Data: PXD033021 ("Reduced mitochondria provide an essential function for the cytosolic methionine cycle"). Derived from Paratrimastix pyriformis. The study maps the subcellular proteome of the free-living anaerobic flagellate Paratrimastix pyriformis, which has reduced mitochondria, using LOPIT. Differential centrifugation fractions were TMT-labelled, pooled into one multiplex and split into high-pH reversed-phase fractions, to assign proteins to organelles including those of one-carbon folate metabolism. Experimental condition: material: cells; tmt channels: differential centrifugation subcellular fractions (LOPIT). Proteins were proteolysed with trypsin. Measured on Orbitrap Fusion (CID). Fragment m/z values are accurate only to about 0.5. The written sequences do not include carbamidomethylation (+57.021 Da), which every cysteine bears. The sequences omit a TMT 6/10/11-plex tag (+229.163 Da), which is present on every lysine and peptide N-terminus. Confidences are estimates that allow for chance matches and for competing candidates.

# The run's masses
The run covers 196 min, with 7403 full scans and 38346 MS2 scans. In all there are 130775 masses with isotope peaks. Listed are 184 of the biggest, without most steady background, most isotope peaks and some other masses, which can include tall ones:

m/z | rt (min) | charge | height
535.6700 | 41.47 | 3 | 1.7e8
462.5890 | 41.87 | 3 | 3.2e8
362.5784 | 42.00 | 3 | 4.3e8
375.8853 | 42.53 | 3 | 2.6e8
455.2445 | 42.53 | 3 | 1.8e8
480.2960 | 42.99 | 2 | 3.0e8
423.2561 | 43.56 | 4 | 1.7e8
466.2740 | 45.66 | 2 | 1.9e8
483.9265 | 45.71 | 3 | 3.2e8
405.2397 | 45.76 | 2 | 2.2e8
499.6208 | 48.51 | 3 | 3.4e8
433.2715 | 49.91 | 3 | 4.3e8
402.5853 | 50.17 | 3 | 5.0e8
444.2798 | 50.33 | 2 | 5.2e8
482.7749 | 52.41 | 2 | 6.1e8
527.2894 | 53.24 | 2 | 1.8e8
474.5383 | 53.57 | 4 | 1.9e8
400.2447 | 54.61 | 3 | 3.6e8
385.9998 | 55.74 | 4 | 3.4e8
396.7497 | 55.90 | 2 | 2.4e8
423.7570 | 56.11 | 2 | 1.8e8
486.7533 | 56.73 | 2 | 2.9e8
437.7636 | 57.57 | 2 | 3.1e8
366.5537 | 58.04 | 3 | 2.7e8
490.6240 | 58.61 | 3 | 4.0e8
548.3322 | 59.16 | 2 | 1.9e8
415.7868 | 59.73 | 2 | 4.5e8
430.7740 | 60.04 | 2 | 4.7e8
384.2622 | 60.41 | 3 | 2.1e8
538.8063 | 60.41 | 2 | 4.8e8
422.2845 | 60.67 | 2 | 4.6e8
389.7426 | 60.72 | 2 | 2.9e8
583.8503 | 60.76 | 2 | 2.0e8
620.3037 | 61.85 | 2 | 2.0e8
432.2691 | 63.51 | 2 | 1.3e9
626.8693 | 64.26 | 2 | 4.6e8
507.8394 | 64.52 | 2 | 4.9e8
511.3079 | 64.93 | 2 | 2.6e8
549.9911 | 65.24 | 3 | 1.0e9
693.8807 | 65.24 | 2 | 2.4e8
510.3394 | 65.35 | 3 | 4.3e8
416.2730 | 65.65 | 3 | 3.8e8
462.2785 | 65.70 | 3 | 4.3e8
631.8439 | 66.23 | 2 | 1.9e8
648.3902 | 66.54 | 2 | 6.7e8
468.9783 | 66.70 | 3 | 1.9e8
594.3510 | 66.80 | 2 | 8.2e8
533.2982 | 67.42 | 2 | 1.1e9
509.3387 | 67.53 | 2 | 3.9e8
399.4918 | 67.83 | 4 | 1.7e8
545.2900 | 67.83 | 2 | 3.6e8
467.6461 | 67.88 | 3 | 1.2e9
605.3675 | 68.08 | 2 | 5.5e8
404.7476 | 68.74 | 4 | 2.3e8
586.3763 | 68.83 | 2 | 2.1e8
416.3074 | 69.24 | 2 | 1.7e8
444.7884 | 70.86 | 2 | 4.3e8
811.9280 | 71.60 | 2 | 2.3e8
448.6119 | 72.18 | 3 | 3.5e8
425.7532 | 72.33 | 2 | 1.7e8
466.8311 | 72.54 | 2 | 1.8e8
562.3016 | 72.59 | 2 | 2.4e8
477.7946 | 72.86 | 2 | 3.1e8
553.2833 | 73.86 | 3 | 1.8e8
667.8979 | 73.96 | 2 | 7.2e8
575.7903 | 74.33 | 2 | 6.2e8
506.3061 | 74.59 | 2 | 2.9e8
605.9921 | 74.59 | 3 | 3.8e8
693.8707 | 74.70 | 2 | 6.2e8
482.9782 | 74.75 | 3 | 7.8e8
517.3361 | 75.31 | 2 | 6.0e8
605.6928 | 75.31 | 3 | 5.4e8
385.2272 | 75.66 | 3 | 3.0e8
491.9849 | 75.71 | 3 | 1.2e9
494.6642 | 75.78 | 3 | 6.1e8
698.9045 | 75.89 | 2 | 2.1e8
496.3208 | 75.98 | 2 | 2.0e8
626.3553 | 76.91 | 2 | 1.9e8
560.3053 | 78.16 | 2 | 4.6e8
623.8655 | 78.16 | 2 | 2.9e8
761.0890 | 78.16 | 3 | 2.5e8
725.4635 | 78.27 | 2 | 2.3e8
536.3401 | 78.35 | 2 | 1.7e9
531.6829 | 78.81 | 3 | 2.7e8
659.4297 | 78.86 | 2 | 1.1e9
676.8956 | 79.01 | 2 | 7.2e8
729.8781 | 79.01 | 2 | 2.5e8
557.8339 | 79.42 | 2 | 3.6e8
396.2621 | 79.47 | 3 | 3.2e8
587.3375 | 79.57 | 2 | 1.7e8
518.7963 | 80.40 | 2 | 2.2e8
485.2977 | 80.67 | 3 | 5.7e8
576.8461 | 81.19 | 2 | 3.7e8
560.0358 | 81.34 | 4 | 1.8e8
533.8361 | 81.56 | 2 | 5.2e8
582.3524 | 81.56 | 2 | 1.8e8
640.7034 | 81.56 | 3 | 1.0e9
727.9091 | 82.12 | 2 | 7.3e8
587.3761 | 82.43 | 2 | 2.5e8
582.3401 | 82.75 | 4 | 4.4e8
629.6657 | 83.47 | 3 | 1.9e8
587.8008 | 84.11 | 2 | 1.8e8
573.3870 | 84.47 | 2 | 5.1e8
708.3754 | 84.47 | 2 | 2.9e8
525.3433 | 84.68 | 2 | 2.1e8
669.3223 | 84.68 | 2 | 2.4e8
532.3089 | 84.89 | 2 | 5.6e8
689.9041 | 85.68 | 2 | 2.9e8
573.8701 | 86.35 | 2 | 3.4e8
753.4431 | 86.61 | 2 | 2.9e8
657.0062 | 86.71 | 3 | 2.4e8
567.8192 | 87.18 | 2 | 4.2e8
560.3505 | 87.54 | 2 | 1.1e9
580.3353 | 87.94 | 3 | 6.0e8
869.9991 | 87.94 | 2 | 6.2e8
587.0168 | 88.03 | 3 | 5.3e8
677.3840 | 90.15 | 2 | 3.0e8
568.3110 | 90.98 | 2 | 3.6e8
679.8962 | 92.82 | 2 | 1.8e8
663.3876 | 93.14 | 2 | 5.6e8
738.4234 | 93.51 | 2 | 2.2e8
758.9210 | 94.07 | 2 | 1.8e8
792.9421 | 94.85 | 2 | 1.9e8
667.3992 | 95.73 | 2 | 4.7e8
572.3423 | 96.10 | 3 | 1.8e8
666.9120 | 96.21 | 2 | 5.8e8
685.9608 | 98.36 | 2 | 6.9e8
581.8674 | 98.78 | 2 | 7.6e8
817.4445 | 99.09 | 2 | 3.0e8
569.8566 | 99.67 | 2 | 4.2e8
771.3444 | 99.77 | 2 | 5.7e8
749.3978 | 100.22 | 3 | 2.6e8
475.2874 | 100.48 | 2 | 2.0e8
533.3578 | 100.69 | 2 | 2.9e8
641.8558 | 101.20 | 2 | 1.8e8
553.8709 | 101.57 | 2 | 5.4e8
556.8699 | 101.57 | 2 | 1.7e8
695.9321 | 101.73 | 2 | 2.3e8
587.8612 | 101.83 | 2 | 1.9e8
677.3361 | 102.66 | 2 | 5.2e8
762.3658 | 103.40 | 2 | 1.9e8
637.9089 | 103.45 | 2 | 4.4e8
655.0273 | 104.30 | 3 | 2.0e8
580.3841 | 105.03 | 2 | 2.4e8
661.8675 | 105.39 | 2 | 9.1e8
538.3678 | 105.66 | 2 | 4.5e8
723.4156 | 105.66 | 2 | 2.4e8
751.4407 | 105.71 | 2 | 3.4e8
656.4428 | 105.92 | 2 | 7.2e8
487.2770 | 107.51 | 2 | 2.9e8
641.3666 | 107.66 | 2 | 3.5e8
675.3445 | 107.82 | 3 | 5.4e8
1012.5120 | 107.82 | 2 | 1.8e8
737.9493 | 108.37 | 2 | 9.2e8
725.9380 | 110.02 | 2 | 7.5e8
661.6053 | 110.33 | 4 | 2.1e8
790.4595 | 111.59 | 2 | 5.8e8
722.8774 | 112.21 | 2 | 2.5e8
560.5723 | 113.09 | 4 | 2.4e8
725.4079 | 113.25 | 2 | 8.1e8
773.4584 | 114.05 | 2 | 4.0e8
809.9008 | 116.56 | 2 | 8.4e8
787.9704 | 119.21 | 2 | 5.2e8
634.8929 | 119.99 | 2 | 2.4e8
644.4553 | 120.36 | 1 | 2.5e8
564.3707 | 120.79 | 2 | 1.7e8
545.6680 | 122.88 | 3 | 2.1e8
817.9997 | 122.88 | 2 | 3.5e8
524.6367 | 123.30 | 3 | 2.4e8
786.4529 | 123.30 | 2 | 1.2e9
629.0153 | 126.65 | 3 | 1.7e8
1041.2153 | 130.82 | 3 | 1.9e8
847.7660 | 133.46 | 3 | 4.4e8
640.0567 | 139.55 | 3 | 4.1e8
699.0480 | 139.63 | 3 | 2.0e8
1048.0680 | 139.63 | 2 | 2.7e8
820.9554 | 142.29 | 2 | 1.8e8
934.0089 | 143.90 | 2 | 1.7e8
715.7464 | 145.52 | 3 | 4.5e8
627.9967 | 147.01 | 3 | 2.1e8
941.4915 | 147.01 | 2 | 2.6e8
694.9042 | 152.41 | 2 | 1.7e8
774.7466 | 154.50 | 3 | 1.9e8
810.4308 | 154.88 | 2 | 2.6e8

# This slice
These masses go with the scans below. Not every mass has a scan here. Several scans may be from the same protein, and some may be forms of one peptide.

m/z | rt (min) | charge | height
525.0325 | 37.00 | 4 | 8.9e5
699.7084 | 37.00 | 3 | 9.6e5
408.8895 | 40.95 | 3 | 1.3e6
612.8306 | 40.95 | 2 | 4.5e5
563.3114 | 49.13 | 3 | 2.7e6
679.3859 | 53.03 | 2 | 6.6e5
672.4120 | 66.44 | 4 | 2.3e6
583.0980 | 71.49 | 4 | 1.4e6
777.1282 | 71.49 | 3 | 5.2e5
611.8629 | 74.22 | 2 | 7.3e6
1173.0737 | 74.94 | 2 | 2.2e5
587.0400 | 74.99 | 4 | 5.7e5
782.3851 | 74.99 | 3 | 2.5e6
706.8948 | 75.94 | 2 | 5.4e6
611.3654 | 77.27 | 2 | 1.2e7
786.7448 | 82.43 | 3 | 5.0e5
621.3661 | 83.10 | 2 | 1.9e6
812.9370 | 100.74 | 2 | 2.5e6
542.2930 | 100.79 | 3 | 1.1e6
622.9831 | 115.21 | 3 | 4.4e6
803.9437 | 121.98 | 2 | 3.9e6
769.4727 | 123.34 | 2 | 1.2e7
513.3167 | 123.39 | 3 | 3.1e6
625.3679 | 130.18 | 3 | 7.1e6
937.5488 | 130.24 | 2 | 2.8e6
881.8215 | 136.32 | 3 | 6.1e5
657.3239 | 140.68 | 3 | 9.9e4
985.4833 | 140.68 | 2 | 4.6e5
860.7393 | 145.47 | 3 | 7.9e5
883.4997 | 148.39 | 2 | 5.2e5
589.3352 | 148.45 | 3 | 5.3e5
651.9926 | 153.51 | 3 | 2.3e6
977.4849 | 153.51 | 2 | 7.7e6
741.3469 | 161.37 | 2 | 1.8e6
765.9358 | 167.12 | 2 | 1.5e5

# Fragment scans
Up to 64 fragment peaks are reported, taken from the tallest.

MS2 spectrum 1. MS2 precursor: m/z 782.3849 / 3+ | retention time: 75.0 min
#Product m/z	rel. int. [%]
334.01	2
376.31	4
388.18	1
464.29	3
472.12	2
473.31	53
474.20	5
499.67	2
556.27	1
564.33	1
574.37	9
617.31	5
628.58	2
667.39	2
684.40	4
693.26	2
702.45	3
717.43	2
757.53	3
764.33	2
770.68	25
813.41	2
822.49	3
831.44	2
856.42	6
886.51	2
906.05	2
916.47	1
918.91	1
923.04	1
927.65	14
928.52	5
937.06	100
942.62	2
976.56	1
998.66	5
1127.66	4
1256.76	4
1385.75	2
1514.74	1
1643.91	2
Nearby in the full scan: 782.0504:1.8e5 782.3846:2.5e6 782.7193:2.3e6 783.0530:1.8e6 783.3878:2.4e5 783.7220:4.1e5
Putative peptide: EEEPAAAAEEEEEQTPK
Confidence in the match: very high
From: Myb-like domain-containing protein (PAPYR_9068, A0ABQ8U989)
Interpreted peaks: 376.31: y1 | 464.29: b7(2+) | 473.31: y2 | 474.20: y2 iso1 | 499.67: b8(2+) | 574.37: y3 | 617.31: b3 | 693.26: b11(2+) | 702.45: y4 | 757.53: a5 | 822.49: b13(2+) | 856.42: b6 | 927.65: b7 | 928.52: b7 iso1 | 937.06: b15(2+) | 998.66: b8 | 1127.66: b9 | 1256.76: b10 | 1385.75: b11 | 1514.74: b12

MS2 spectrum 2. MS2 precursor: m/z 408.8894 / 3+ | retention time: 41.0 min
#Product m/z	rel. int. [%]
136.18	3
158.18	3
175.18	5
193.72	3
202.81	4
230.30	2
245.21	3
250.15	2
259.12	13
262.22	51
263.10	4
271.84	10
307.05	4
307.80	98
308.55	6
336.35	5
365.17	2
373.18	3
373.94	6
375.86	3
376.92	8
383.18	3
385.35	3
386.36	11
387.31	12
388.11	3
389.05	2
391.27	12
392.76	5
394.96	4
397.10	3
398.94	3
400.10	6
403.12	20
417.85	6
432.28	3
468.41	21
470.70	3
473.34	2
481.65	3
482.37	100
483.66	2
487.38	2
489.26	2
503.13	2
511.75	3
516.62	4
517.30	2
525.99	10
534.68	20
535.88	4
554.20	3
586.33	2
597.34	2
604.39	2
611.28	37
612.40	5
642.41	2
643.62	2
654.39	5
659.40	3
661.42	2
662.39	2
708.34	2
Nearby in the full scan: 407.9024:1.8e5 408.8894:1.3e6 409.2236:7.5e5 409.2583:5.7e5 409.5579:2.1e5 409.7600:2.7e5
Putative peptide: RLDGYESR
Confidence in the match: very high
From: Myb-like domain-containing protein (PAPYR_9068, A0ABQ8U989)
Interpreted peaks: 136.18: Imm-Y | 158.18: y1-17 | 175.18: y1 | 245.21: y2-17 | 262.22: y2 | 307.80: b3(2+) | 336.35: b4(2+) | 386.36: b1 | 391.27: y3 | 403.12: precursor-18(3+) | 417.85: b5(2+) | 482.37: b6(2+) | 525.99: b7(2+) | 611.28: y5 | 612.40: y5 iso1

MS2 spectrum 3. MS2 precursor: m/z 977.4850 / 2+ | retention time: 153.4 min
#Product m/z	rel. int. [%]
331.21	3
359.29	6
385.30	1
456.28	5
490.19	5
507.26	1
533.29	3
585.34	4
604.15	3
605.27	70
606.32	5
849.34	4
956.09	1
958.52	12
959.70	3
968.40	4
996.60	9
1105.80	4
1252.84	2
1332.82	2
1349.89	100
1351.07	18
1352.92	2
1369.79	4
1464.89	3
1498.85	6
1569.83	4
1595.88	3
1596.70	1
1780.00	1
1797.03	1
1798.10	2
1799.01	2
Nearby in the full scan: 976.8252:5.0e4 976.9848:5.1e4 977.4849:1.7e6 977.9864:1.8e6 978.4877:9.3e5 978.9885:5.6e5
Putative peptide: EMDPFFPFEEAPLR
Confidence in the match: very high
From: Oligoendopeptidase f (PAPYR_5209, A0ABQ8UMJ6)
Interpreted peaks: 331.21: a1 | 359.29: b1 | 385.30: y3 | 456.28: y4 | 490.19: b2 | 585.34: y5 | 605.27: b3 | 606.32: b3 iso1 | 849.34: b5 | 958.52: y8 | 959.70: y8 iso1 | 996.60: b6 | 1105.80: y9 | 1332.82: y11-17 | 1349.89: y11 | 1351.07: y11 iso1 | 1369.79: b9 | 1464.89: y12 | 1498.85: b10 | 1569.83: b11 | 1595.88: y13 | 1596.70: y13 iso1 | 1780.00: b13

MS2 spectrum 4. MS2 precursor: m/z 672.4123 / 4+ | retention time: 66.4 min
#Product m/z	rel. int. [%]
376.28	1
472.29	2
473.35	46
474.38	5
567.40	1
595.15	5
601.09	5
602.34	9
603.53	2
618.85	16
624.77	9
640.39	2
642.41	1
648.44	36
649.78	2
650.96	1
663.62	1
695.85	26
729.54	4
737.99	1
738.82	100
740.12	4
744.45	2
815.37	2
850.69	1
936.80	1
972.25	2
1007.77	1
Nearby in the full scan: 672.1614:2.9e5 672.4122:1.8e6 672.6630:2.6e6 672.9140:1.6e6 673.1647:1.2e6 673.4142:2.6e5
Putative peptide: KKPAATATATATAAAAEPK
Confidence in the match: high
From: Myb-like domain-containing protein (PAPYR_9068, A0ABQ8U989)
Interpreted peaks: 473.35: y2 | 474.38: y2 iso1 | 601.09: b12(3+) | 602.34: y3 | 603.53: y3 iso1 | 618.85: b13-18(3+) | 624.77: b13(3+) | 648.44: b14(3+) | 695.85: b16(3+) | 738.82: b17(3+) | 744.45: y5 | 972.25: b14(2+)

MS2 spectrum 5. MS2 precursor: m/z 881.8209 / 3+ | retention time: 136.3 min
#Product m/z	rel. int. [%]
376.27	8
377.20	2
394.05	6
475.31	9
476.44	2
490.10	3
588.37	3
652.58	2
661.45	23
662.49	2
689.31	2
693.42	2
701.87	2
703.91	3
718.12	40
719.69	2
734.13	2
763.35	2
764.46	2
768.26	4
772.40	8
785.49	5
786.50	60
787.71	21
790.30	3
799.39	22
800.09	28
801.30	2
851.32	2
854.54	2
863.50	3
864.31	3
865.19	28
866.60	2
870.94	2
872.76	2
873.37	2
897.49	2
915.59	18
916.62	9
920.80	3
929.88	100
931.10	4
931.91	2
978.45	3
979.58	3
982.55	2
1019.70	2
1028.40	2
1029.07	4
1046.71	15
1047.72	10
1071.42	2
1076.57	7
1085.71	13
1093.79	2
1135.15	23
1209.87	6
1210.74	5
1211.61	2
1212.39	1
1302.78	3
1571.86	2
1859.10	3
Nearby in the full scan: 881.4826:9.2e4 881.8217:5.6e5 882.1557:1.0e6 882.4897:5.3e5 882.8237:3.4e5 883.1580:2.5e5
Putative peptide: LHGGVAVDLDDLYMEPTLVK
Confidence in the match: very high
From: Aldehyde dehydrogenase (PAPYR_6856, A0ABQ8UEA7)
Interpreted peaks: 376.27: y1 | 377.20: y1 iso1 | 475.31: y2 | 476.44: y2 iso1 | 588.37: y3 | 661.45: b11(2+) | 693.42: b5 | 718.12: b12(2+) | 719.69: y10(2+) | 764.46: b6 | 786.50: y5 | 799.39: b13(2+) | 863.50: b7 | 865.19: b14(2+) | 915.59: y6 | 916.62: y6 iso1 | 929.88: b15(2+) | 1019.70: b17-18(2+) | 1046.71: y7 | 1047.72: y7 iso1

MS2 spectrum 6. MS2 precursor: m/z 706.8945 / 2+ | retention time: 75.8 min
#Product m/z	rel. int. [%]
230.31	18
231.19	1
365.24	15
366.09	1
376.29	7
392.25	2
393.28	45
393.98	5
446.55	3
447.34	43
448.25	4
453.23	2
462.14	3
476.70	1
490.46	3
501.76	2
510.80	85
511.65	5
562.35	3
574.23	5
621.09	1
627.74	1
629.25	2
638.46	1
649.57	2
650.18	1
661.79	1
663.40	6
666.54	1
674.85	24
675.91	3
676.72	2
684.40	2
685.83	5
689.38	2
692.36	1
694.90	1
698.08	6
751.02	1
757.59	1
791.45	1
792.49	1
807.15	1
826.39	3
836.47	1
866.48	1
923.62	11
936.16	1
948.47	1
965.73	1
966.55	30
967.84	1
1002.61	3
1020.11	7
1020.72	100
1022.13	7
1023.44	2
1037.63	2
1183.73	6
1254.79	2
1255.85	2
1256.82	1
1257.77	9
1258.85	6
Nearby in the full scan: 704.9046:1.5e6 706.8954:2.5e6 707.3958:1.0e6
Putative peptide: YPPYTDAK
Confidence in the match: very high
From: Aldehyde dehydrogenase (PAPYR_6856, A0ABQ8UEA7)
Interpreted peaks: 365.24: a1 | 376.29: y1 | 393.28: b1 | 447.34: y2 | 448.25: y2 iso1 | 490.46: b2 | 510.80: y7(2+) | 562.35: y3 | 663.40: y4 | 698.08: precursor-18(2+) | 826.39: y5 | 923.62: y6 | 966.55: b6 | 1002.61: y7-18 | 1020.72: y7

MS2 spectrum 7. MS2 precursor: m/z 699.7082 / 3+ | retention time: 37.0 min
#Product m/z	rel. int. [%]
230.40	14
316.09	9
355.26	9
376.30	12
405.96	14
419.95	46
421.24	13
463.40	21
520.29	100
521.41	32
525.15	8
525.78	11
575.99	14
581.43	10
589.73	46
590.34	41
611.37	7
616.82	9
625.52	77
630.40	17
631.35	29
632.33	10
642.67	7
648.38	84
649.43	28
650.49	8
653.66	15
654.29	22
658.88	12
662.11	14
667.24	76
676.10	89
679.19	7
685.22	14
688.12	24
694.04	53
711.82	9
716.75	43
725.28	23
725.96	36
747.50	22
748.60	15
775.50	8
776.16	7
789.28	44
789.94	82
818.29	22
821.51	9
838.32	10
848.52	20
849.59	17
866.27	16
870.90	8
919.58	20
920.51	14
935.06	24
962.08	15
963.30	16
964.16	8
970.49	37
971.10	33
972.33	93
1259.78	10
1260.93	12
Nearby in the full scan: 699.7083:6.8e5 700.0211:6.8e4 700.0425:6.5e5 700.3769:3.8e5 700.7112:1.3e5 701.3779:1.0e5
Putative peptide: HGREEPNEATVQGSK
Confidence in the match: very high
From: Myb-like domain-containing protein (PAPYR_9068, A0ABQ8U989)
Interpreted peaks: 355.26: b4(2+) | 376.30: y1 | 419.95: b5(2+) | 463.40: y2 | 520.29: y3 | 521.41: y3 iso1 | 525.15: b7(2+) or y8(2+) | 589.73: b8(2+) | 625.52: b9(2+) | 630.40: y10(2+) or y4-18 | 631.35: y4-17 | 632.33: y4-17 iso1 | 648.38: y4 | 649.43: y4 iso1 | 676.10: b10(2+) | 694.04: precursor-18(3+) | 725.28: b11(2+) | 747.50: y5 | 789.28: b12(2+) | 818.29: b13(2+) | 838.32: b5 | 848.52: y6 | 866.27: y14(2+) | 919.58: y7 | 920.51: y7 iso1 | 1259.78: y10

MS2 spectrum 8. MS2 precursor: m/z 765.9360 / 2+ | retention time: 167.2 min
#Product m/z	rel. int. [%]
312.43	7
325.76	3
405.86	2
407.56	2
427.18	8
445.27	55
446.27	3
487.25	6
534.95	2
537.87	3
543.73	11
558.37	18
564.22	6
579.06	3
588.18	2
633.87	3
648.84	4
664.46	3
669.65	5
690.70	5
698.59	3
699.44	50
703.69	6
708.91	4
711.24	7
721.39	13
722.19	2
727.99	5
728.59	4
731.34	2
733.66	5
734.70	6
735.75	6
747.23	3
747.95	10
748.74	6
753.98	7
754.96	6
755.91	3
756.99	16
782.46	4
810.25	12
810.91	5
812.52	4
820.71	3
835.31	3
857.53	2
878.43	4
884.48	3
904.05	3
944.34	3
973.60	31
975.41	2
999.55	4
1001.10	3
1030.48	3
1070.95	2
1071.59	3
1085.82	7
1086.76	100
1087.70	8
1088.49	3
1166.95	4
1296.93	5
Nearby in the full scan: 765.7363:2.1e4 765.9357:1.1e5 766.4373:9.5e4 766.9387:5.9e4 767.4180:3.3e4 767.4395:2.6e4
Putative peptide: unassigned

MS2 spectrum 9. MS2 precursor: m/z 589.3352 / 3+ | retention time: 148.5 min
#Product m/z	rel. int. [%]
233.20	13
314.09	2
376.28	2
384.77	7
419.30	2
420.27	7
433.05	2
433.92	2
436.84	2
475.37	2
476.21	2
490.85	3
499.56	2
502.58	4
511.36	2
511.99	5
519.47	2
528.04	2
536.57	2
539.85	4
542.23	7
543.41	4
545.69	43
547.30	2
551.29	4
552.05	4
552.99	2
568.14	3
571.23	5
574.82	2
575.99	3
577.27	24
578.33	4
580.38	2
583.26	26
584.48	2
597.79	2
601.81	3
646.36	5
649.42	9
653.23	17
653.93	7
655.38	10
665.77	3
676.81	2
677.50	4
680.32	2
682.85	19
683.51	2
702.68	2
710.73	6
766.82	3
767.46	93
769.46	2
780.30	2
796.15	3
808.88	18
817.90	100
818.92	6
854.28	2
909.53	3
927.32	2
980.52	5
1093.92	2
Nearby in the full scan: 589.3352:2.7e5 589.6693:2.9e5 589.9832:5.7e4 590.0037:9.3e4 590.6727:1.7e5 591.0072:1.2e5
Putative peptide: LQALLAEDAHELTL
Confidence in the match: very high
From: Aldehyde dehydrogenase (PAPYR_6856, A0ABQ8UEA7)
Interpreted peaks: 233.20: y2 | 475.37: y4 | 583.26: precursor-18(3+) | 646.36: b10(2+) | 655.38: b4 | 683.51: y6 | 767.46: b12(2+) | 808.88: b13-18(2+) | 817.90: b13(2+)

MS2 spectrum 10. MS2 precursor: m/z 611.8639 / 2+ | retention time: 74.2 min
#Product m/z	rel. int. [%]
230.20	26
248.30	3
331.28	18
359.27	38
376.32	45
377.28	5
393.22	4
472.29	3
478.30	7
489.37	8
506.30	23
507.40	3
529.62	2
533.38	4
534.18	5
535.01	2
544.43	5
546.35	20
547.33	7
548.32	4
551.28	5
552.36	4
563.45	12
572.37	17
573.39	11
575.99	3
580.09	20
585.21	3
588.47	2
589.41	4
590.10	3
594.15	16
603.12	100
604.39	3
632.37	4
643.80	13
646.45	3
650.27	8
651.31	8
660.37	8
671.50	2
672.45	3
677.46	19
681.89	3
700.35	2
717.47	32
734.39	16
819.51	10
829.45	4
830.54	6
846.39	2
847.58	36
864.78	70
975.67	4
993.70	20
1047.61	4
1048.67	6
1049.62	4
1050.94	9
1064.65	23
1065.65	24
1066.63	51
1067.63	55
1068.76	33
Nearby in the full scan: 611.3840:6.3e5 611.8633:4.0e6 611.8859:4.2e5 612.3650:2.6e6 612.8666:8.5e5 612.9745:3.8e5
Putative peptide: EFGNGIK
Confidence in the match: very high
From: Aminoacyl-histidine dipeptidase (PAPYR_8280, A0ABQ8UAY5)
Interpreted peaks: 331.28: a1 | 359.27: b1 | 376.32: y1 | 377.28: y1 iso1 | 472.29: y2-17 | 478.30: a2 | 489.37: y2 | 506.30: b2 | 507.40: b2 iso1 | 546.35: y3 | 547.33: y3 iso1 | 563.45: b3 | 603.12: precursor-18(2+) | 677.46: b4 | 717.47: y5 | 734.39: b5 | 819.51: a6 | 829.45: b6-18 | 830.54: b6-17 | 847.58: b6 | 864.78: y6

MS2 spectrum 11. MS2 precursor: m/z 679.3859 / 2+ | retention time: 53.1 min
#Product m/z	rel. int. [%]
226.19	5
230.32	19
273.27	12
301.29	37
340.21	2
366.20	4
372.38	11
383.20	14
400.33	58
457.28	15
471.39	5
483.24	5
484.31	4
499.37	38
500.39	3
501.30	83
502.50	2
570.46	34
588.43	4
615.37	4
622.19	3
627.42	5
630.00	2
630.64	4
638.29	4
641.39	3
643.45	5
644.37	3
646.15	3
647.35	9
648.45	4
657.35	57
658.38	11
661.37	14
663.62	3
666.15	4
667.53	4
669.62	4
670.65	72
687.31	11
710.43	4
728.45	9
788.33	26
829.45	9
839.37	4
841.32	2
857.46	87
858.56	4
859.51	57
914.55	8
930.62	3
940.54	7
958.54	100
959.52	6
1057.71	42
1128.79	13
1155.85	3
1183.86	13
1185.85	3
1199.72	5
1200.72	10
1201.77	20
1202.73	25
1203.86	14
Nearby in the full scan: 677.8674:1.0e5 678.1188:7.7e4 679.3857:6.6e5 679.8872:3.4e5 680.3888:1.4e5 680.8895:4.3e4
Putative peptide: AVVATGETPQR
Confidence in the match: very high
From: Kinesin-related protein 13 (PAPYR_7814, A0ABQ8UJ99)
Interpreted peaks: 273.27: a1 | 301.29: b1 | 372.38: a2 | 383.20: y3-17 | 400.33: b2 or y3 | 471.39: a3 | 483.24: y4-18 | 499.37: b3 | 500.39: b3 iso1 | 501.30: y4 | 502.50: y4 iso1 | 570.46: b4 | 643.45: a5 | 670.65: precursor-18(2+) | 687.31: y6 | 710.43: b6-18 | 728.45: b6 | 788.33: y7 | 857.46: b7 | 858.56: b7 iso1 | 859.51: y8 | 930.62: a8 | 958.54: y9 | 959.52: y9 iso1 | 1057.71: y10 | 1183.86: b10

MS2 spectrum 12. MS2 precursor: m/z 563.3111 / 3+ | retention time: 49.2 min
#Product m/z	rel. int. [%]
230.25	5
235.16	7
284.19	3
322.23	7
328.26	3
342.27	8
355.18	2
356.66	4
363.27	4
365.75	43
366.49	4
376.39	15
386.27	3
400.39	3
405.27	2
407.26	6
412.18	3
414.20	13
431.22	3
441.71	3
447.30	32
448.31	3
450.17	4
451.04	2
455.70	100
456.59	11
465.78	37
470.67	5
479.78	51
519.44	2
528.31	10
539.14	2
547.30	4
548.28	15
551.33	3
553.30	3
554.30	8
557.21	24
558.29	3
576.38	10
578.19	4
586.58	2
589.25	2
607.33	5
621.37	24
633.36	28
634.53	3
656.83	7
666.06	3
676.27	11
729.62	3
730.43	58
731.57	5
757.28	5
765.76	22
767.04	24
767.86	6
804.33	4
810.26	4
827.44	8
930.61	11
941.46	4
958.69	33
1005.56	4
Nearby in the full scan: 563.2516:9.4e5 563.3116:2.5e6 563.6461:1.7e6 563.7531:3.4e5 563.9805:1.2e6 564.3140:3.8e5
Putative peptide: RPAEGSMPGEAK
Confidence in the match: very high
From: Myb-like domain-containing protein (PAPYR_9068, A0ABQ8U989)
Interpreted peaks: 365.75: y5(2+) | 376.39: y1 | 386.27: b1 | 414.20: b6(2+) | 431.22: y6(2+) | 447.30: y2 | 448.31: y2 iso1 | 465.78: y7-18(2+) | 479.78: b7(2+) | 528.31: b8(2+) | 548.28: b9-17(2+) or b9-18(2+) | 554.30: b3 | 576.38: y3 | 621.37: b10(2+) | 633.36: y4 | 634.53: y4 iso1 | 656.83: b11(2+) | 730.43: y5 | 731.57: y5 iso1 | 827.44: b6 | 958.69: b7 | 1005.56: y8

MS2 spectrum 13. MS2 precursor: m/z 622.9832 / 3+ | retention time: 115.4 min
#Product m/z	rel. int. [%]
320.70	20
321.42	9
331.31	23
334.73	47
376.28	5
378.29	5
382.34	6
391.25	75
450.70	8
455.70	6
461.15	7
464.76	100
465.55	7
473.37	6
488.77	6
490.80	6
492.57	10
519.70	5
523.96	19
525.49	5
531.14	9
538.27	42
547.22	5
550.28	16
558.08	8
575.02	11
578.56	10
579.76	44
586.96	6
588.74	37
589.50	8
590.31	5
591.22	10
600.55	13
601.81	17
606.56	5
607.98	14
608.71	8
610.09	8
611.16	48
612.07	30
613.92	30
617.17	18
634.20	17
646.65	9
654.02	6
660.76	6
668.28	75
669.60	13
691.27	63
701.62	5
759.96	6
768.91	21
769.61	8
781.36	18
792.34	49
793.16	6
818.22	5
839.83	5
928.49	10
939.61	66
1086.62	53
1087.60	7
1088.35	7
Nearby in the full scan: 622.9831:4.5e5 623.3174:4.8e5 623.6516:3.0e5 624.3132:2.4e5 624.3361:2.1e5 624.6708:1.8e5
Putative peptide: WDHIFFTGSTDVGR
Confidence in the match: very high
From: Aldehyde dehydrogenase (PAPYR_6856, A0ABQ8UEA7)
Interpreted peaks: 331.31: y3 | 334.73: b3(2+) | 391.25: b4(2+) | 464.76: b5(2+) | 531.14: b2 | 538.27: b6(2+) | 547.22: y5 | 579.76: b7-18(2+) | 588.74: b7(2+) | 591.22: y11-18(2+) | 600.55: y11(2+) | 634.20: y6 | 660.76: b9(2+) | 668.28: b3 | 691.27: y7 | 768.91: b11(2+) | 781.36: b4 | 792.34: y8 | 793.16: y8 iso1 | 928.49: b5 | 939.61: y9 | 1086.62: y10 | 1087.60: y10 iso1

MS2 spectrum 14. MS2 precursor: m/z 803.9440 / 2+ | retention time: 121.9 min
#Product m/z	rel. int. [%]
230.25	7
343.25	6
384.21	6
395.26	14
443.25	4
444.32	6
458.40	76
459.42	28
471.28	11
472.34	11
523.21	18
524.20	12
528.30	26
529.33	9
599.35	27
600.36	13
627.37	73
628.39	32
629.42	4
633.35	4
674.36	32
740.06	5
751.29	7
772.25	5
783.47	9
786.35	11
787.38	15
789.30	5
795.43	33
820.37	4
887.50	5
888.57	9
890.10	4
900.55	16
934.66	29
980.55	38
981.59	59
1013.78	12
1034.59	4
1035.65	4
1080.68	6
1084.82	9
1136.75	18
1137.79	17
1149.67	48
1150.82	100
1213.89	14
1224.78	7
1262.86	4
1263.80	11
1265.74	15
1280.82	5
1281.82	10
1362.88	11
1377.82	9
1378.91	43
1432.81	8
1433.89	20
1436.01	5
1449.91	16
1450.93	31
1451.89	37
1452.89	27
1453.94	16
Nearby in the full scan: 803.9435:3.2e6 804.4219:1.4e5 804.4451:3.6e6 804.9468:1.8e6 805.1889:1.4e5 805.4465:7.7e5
Putative peptide: PGSGVPYFDLVAR
Confidence in the match: very high
From: Oligoendopeptidase f (PAPYR_5209, A0ABQ8UMJ6)
Interpreted peaks: 384.21: b2 | 443.25: a3 | 458.40: y4 | 459.42: y4 iso1 | 471.28: b3 | 528.30: b4 | 529.33: b4 iso1 | 599.35: a5 | 627.37: b5 | 628.39: b5 iso1 | 887.50: b7 | 980.55: y8 | 1034.59: b8 | 1136.75: y10 | 1137.79: y10 iso1 | 1149.67: b9 | 1262.86: b10 | 1280.82: y12 | 1432.81: b12

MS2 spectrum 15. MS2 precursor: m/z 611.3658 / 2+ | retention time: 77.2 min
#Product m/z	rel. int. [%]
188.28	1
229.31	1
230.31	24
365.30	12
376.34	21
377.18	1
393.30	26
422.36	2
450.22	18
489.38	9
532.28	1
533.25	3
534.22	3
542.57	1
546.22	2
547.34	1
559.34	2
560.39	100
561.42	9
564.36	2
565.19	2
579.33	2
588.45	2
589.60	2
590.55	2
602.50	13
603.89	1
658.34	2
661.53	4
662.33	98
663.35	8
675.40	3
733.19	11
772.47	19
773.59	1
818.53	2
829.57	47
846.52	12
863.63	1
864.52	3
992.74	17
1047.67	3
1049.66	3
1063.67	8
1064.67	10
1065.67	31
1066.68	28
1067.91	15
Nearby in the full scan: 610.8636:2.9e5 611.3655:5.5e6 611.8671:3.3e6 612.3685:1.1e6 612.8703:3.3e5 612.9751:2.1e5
Putative peptide: YGPDALK
Confidence in the match: very high
From: Oligoendopeptidase f (PAPYR_5209, A0ABQ8UMJ6)
Interpreted peaks: 365.30: a1 | 376.34: y1 | 377.18: y1 iso1 | 393.30: b1 | 450.22: b2 | 489.38: y2 | 560.39: y3 | 561.42: y3 iso1 | 602.50: precursor-18(2+) | 658.34: y4-17 | 662.33: b4 | 663.35: b4 iso1 | 675.40: y4 | 772.47: y5 | 773.59: y5 iso1 | 818.53: a6 | 829.57: y6 | 846.52: b6

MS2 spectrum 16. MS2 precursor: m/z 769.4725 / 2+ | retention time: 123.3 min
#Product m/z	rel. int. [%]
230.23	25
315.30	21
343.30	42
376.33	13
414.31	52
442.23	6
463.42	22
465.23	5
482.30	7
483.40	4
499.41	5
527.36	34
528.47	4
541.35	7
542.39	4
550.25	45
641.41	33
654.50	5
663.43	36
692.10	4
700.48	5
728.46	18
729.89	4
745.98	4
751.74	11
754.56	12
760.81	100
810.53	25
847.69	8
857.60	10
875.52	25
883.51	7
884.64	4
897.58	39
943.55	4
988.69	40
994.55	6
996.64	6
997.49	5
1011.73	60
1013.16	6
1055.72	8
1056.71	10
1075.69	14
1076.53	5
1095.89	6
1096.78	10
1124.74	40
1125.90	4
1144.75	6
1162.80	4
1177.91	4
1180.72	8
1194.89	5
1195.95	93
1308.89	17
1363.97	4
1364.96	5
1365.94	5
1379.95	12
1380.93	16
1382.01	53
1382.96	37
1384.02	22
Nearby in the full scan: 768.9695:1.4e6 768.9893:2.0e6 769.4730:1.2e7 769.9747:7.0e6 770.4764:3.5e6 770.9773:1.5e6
Putative peptide: IALNSFLSSK
Confidence in the match: very high
From: Oligoendopeptidase f (PAPYR_5209, A0ABQ8UMJ6)
Interpreted peaks: 315.30: a1 | 343.30: b1 | 376.33: y1 | 414.31: b2 | 463.42: y2 | 499.41: a3 | 527.36: b3 | 528.47: b3 iso1 | 550.25: y3 | 641.41: b4 | 663.43: y4 | 700.48: a5 | 728.46: b5 | 760.81: precursor-18(2+) | 810.53: y5 | 857.60: b6-18 | 875.52: b6 | 897.58: y6 | 988.69: b7 | 994.55: y7-17 | 1011.73: y7 | 1075.69: b8 | 1076.53: b8 iso1 | 1124.74: y8 | 1125.90: y8 iso1 | 1144.75: b9-18 | 1162.80: b9 | 1195.95: y9

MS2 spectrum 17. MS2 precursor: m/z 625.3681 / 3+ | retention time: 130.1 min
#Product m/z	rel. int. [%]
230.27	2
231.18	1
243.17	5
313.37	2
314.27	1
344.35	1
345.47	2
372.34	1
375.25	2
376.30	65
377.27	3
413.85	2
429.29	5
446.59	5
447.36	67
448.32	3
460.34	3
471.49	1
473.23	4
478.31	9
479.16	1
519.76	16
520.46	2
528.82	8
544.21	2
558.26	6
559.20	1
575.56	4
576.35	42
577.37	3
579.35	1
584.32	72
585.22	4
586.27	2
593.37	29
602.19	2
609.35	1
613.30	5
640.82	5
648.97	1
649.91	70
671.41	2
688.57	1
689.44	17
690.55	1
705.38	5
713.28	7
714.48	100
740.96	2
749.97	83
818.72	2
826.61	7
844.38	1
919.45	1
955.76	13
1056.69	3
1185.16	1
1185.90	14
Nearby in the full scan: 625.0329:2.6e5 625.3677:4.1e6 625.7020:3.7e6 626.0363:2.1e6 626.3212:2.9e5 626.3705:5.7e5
Putative peptide: QLIELETELEAK
Confidence in the match: very high
From: Oligoendopeptidase f (PAPYR_5209, A0ABQ8UMJ6)
Interpreted peaks: 345.47: y4(2+) | 376.30: y1 | 377.27: y1 iso1 | 429.29: y2-18 | 447.36: y2 | 448.32: y2 iso1 | 460.34: y6(2+) | 478.31: b6(2+) | 519.76: b7-18(2+) | 528.82: b7(2+) | 576.35: y3 | 577.37: y3 iso1 | 584.32: b3 or b8-18(2+) | 593.37: b8(2+) | 649.91: b9(2+) | 671.41: y4-18 | 689.44: y4 | 690.55: y4 iso1 | 705.38: b10-18(2+) | 713.28: b4 | 714.48: b10(2+) | 749.97: b11(2+) | 826.61: b5 | 955.76: b6 | 1056.69: b7 | 1185.90: b8

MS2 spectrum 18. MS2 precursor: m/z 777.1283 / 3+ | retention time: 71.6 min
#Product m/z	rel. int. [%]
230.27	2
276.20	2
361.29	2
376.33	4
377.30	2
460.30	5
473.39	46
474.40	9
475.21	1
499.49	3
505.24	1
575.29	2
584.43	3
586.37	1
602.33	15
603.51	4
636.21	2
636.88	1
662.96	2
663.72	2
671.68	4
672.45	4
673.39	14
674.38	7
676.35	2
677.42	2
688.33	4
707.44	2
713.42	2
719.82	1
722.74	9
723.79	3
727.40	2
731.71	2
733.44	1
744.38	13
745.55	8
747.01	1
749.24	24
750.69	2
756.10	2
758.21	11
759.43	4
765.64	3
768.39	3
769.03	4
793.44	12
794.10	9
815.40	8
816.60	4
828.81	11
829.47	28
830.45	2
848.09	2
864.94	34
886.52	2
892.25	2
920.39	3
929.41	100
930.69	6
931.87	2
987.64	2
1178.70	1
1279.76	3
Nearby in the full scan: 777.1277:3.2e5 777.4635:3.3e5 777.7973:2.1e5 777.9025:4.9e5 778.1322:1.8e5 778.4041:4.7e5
Relative to scan 4, the neutral mass is about 357.26 Da lighter. The peaks in common include that scan's y2, y3 and y5. Moved by the same mass, divided by the ion's charge: that scan's b14(2+) to 793.44 (b13(2+) here).
Putative peptide: KPAATATATATAAAAEPK
Confidence in the match: very high
From: Myb-like domain-containing protein (PAPYR_9068, A0ABQ8U989)
Interpreted peaks: 376.33: y1 | 473.39: y2 | 474.40: y2 iso1 | 584.43: y3-18 | 602.33: y3 | 603.51: y3 iso1 | 673.39: y4 | 674.38: y4 iso1 | 713.42: b11-18(2+) | 722.74: b11(2+) | 744.38: y5 | 745.55: y5 iso1 | 749.24: b12-18(2+) or b12-17(2+) | 758.21: b12(2+) | 793.44: b13(2+) | 815.40: y6 | 816.60: y6 iso1 | 829.47: b14(2+) | 864.94: b15(2+) | 886.52: y7 | 929.41: b16(2+)

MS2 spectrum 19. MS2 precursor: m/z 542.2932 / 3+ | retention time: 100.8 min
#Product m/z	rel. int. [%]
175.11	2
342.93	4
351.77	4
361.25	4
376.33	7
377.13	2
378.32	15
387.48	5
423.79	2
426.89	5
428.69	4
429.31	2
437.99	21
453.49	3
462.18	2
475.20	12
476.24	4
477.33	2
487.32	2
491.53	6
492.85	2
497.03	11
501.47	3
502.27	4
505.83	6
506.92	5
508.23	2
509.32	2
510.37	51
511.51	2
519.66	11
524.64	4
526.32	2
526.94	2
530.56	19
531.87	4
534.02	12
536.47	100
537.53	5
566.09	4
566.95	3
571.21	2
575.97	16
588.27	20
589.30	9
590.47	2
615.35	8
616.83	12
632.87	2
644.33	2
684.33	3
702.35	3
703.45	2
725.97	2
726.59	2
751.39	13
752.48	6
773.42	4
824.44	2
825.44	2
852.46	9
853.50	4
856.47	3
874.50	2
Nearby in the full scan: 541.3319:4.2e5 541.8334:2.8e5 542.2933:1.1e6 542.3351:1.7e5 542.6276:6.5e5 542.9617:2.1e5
Putative peptide: GSAGLSATYINWR
Confidence in the match: very high
From: NAD(+) synthase (glutamine-hydrolyzing) (PAPYR_5940, A0ABQ8UGK2)
Interpreted peaks: 175.11: y1 | 351.77: b6(2+) | 361.25: y2 | 378.32: b7-18(2+) | 426.89: y6(2+) | 437.99: b8(2+) | 462.18: y7(2+) | 475.20: y3 | 476.24: y3 iso1 | 502.27: b4 | 505.83: y8(2+) | 510.37: b9-18(2+) | 519.66: b9(2+) | 536.47: precursor-18(3+) | 575.97: b10(2+) | 588.27: y4 | 589.30: y4 iso1 | 615.35: b5 | 632.87: b11(2+) | 684.33: b6-18 | 702.35: b6 | 725.97: b12(2+) | 751.39: y5 | 752.48: y5 iso1 | 773.42: b7 | 852.46: y6 | 853.50: y6 iso1 | 856.47: b8-18 | 874.50: b8

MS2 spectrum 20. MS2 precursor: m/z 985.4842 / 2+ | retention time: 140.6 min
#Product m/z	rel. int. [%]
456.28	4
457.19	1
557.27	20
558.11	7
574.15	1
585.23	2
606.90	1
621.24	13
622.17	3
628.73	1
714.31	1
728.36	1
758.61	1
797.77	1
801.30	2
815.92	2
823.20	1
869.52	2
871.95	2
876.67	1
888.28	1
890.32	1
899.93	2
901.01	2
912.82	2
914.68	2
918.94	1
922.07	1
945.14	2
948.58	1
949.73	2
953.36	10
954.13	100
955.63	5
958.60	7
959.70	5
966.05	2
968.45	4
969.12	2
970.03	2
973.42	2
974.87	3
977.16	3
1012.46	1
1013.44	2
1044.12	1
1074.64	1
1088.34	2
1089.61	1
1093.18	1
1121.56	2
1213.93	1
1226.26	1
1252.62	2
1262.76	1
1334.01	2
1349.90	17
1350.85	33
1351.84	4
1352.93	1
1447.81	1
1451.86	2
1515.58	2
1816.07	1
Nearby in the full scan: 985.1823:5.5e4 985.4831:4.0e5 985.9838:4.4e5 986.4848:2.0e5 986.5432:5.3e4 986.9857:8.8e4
Relative to scan 3, this peptide measures about 16.00 Da heavier. Recurring here: that scan's y4, y8 and y11. Moved by the same mass: that scan's b3 to 621.24.
Putative peptide: EM(ox)DPFFPFEEAPLR
Confidence in the match: high
From: Oligoendopeptidase f (PAPYR_5209, A0ABQ8UMJ6)
Interpreted peaks: 456.28: y4 | 457.19: y4 iso1 | 621.24: b3 | 622.17: b3 iso1 | 958.60: y8 | 959.70: y8 iso1 | 1349.90: y11

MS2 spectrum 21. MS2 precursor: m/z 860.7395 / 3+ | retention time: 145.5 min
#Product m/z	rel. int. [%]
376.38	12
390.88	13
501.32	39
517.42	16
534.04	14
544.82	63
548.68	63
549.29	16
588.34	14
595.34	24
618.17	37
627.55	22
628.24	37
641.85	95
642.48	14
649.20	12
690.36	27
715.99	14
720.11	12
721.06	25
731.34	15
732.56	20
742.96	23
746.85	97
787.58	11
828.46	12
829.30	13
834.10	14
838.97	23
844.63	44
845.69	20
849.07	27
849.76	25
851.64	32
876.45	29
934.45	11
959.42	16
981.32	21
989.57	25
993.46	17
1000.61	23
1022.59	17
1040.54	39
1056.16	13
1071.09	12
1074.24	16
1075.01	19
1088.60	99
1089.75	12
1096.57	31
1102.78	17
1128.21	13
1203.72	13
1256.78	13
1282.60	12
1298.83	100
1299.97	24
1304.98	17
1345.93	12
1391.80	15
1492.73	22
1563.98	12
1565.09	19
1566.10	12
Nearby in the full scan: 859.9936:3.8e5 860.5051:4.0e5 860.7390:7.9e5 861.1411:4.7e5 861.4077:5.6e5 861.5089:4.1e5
Putative peptide: YSN(deam)GFCHWPIPPFMDPATGR
Confidence in the match: high
From: Oligoendopeptidase f (PAPYR_5209, A0ABQ8UMJ6)
Interpreted peaks: 501.32: y5 | 544.82: y10(2+) | 548.68: b7(2+) | 595.34: b3 | 641.85: b8(2+) | 690.36: b9(2+) | 742.96: y13(2+) | 746.85: b10(2+) | 876.45: y8-18 | 959.42: b6 | 993.46: y17(2+) | 1040.54: b15(2+) | 1088.60: y10 | 1089.75: y10 iso1 | 1096.57: b7 | 1203.72: b19(2+) | 1282.60: b8 | 1298.83: y12 | 1299.97: y12 iso1 | 1492.73: b10

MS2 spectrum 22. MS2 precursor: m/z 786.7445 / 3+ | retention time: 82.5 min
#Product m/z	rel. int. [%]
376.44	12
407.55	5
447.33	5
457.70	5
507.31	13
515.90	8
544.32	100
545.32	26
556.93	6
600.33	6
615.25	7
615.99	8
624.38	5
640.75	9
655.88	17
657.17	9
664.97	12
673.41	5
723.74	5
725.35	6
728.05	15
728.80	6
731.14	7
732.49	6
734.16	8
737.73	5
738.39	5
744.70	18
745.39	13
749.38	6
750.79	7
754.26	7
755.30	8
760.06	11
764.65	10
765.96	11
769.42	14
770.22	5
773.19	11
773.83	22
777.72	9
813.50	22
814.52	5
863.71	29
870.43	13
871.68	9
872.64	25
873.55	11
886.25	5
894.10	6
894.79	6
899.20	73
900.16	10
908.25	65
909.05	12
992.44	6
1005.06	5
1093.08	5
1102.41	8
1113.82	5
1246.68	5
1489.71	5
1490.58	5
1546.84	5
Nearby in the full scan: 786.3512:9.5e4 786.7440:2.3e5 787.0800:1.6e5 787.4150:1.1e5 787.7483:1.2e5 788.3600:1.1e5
Putative peptide: FVHGDEVVSECGPTAPAK
Confidence in the match: very high
From: Oligoendopeptidase f (PAPYR_5209, A0ABQ8UMJ6)
Interpreted peaks: 376.44: y1 | 447.33: y2 | 457.70: b6(2+) | 507.31: b7(2+) | 515.90: y8(2+) | 544.32: y3 | 545.32: y3 iso1 | 556.93: b8(2+) | 600.33: b9(2+) | 664.97: b10(2+) | 673.41: y11(2+) | 744.70: b11(2+) | 764.65: b12-18(2+) | 773.83: b12(2+) | 813.50: y6 | 814.52: y6 iso1 | 870.43: y7 | 872.64: b14(2+) | 899.20: b15-18(2+) | 908.25: b15(2+) | 1246.68: y10

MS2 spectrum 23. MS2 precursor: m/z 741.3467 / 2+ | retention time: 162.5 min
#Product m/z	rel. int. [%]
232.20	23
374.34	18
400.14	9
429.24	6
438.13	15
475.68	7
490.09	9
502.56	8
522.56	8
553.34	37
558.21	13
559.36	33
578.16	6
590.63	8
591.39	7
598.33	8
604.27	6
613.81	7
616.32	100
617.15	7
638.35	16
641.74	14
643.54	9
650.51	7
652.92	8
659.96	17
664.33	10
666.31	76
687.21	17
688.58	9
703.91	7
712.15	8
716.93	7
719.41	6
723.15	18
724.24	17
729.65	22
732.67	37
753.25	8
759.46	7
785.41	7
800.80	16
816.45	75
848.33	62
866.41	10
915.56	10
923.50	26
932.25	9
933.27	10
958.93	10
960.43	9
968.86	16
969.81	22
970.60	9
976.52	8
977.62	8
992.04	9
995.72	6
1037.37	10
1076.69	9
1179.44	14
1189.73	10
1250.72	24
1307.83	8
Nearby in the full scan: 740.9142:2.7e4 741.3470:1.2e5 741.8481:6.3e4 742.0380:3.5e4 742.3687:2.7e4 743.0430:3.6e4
Putative peptide: CLMCENAQAR
Confidence in the match: very high
From: NAD(+) synthase (glutamine-hydrolyzing) (PAPYR_5940, A0ABQ8UGK2)
Interpreted peaks: 374.34: y3 | 559.36: y5 | 616.32: b3-18 | 617.15: b3-18 iso1 | 688.58: y6 | 732.67: precursor-18(2+) | 848.33: y7 | 923.50: b5 | 1037.37: b6 | 1307.83: b9

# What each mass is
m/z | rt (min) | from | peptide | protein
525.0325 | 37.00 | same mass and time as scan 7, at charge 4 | HGREEPNEATVQGSK | Myb-like domain-containing protein (A0ABQ8U989)
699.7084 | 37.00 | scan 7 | HGREEPNEATVQGSK | Myb-like domain-containing protein (A0ABQ8U989)
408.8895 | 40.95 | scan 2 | RLDGYESR | Myb-like domain-containing protein (A0ABQ8U989)
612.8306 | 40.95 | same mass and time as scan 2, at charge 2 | RLDGYESR | Myb-like domain-containing protein (A0ABQ8U989)
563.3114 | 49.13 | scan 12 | RPAEGSMPGEAK | Myb-like domain-containing protein (A0ABQ8U989)
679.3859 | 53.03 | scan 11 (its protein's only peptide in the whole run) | AVVATGETPQR | Kinesin-related protein 13 (A0ABQ8UJ99) (rests on one peptide)
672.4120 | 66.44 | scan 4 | KKPAATATATATAAAAEPK | Myb-like domain-containing protein (A0ABQ8U989)
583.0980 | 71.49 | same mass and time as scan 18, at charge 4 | KPAATATATATAAAAEPK | Myb-like domain-containing protein (A0ABQ8U989)
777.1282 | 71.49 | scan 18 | KPAATATATATAAAAEPK | Myb-like domain-containing protein (A0ABQ8U989)
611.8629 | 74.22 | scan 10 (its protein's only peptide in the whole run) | EFGNGIK | Aminoacyl-histidine dipeptidase (A0ABQ8UAY5) (rests on one peptide)
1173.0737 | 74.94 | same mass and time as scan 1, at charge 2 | EEEPAAAAEEEEEQTPK | Myb-like domain-containing protein (A0ABQ8U989)
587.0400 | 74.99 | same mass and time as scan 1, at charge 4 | EEEPAAAAEEEEEQTPK | Myb-like domain-containing protein (A0ABQ8U989)
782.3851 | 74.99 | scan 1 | EEEPAAAAEEEEEQTPK | Myb-like domain-containing protein (A0ABQ8U989)
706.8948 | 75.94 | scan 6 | YPPYTDAK | Aldehyde dehydrogenase (A0ABQ8UEA7)
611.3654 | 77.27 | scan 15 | YGPDALK | Oligoendopeptidase f (A0ABQ8UMJ6)
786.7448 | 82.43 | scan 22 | FVHGDEVVSECGPTAPAK | Oligoendopeptidase f (A0ABQ8UMJ6)
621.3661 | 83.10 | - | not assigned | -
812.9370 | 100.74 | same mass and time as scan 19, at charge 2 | GSAGLSATYINWR | NAD(+) synthase (glutamine-hydrolyzing) (A0ABQ8UGK2)
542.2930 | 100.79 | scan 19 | GSAGLSATYINWR | NAD(+) synthase (glutamine-hydrolyzing) (A0ABQ8UGK2)
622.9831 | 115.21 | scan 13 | WDHIFFTGSTDVGR | Aldehyde dehydrogenase (A0ABQ8UEA7)
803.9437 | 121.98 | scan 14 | PGSGVPYFDLVAR | Oligoendopeptidase f (A0ABQ8UMJ6)
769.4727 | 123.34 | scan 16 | IALNSFLSSK | Oligoendopeptidase f (A0ABQ8UMJ6)
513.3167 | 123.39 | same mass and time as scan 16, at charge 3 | IALNSFLSSK | Oligoendopeptidase f (A0ABQ8UMJ6)
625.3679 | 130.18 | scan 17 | QLIELETELEAK | Oligoendopeptidase f (A0ABQ8UMJ6)
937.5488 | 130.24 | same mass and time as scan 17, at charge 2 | QLIELETELEAK | Oligoendopeptidase f (A0ABQ8UMJ6)
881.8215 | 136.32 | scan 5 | LHGGVAVDLDDLYMEPTLVK | Aldehyde dehydrogenase (A0ABQ8UEA7)
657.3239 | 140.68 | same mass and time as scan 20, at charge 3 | EM(ox)DPFFPFEEAPLR | Oligoendopeptidase f (A0ABQ8UMJ6)
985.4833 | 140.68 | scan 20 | EM(ox)DPFFPFEEAPLR | Oligoendopeptidase f (A0ABQ8UMJ6)
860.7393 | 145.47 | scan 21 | YSN(deam)GFCHWPIPPFMDPATGR | Oligoendopeptidase f (A0ABQ8UMJ6)
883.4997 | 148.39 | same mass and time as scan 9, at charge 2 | LQALLAEDAHELTL | Aldehyde dehydrogenase (A0ABQ8UEA7)
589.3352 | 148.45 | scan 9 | LQALLAEDAHELTL | Aldehyde dehydrogenase (A0ABQ8UEA7)
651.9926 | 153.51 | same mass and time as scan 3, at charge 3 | EMDPFFPFEEAPLR | Oligoendopeptidase f (A0ABQ8UMJ6)
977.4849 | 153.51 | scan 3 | EMDPFFPFEEAPLR | Oligoendopeptidase f (A0ABQ8UMJ6)
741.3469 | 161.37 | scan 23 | CLMCENAQAR | NAD(+) synthase (glutamine-hydrolyzing) (A0ABQ8UGK2)
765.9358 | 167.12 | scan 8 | not assigned | -

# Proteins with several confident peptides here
- Scans 1, 2, 4, 7, 12 and 18: 6 peptides of Myb-like domain-containing protein (PAPYR_9068, A0ABQ8U989). These scans cover residues 269-276, 389-407, 602-613, 617-633 and 678-692 of its 704 residues.
- Scans 3, 14, 15, 16, 17, 20, 21 and 22: 7 peptides of Oligoendopeptidase f (PAPYR_5209, A0ABQ8UMJ6). These scans cover residues 48-57, 103-114, 232-238, 253-266, 294-313, 611-623 and 678-695 of its 716 residues.
- Scans 5, 6, 9 and 13: 4 peptides of Aldehyde dehydrogenase (PAPYR_6856, A0ABQ8UEA7). These scans cover residues 302-315, 415-448 and 569-576 of its 584 residues.
- Scans 19 and 23: 2 peptides of NAD(+) synthase (glutamine-hydrolyzing) (PAPYR_5940, A0ABQ8UGK2). These scans cover residues 305-317 and 485-494 of its 805 residues.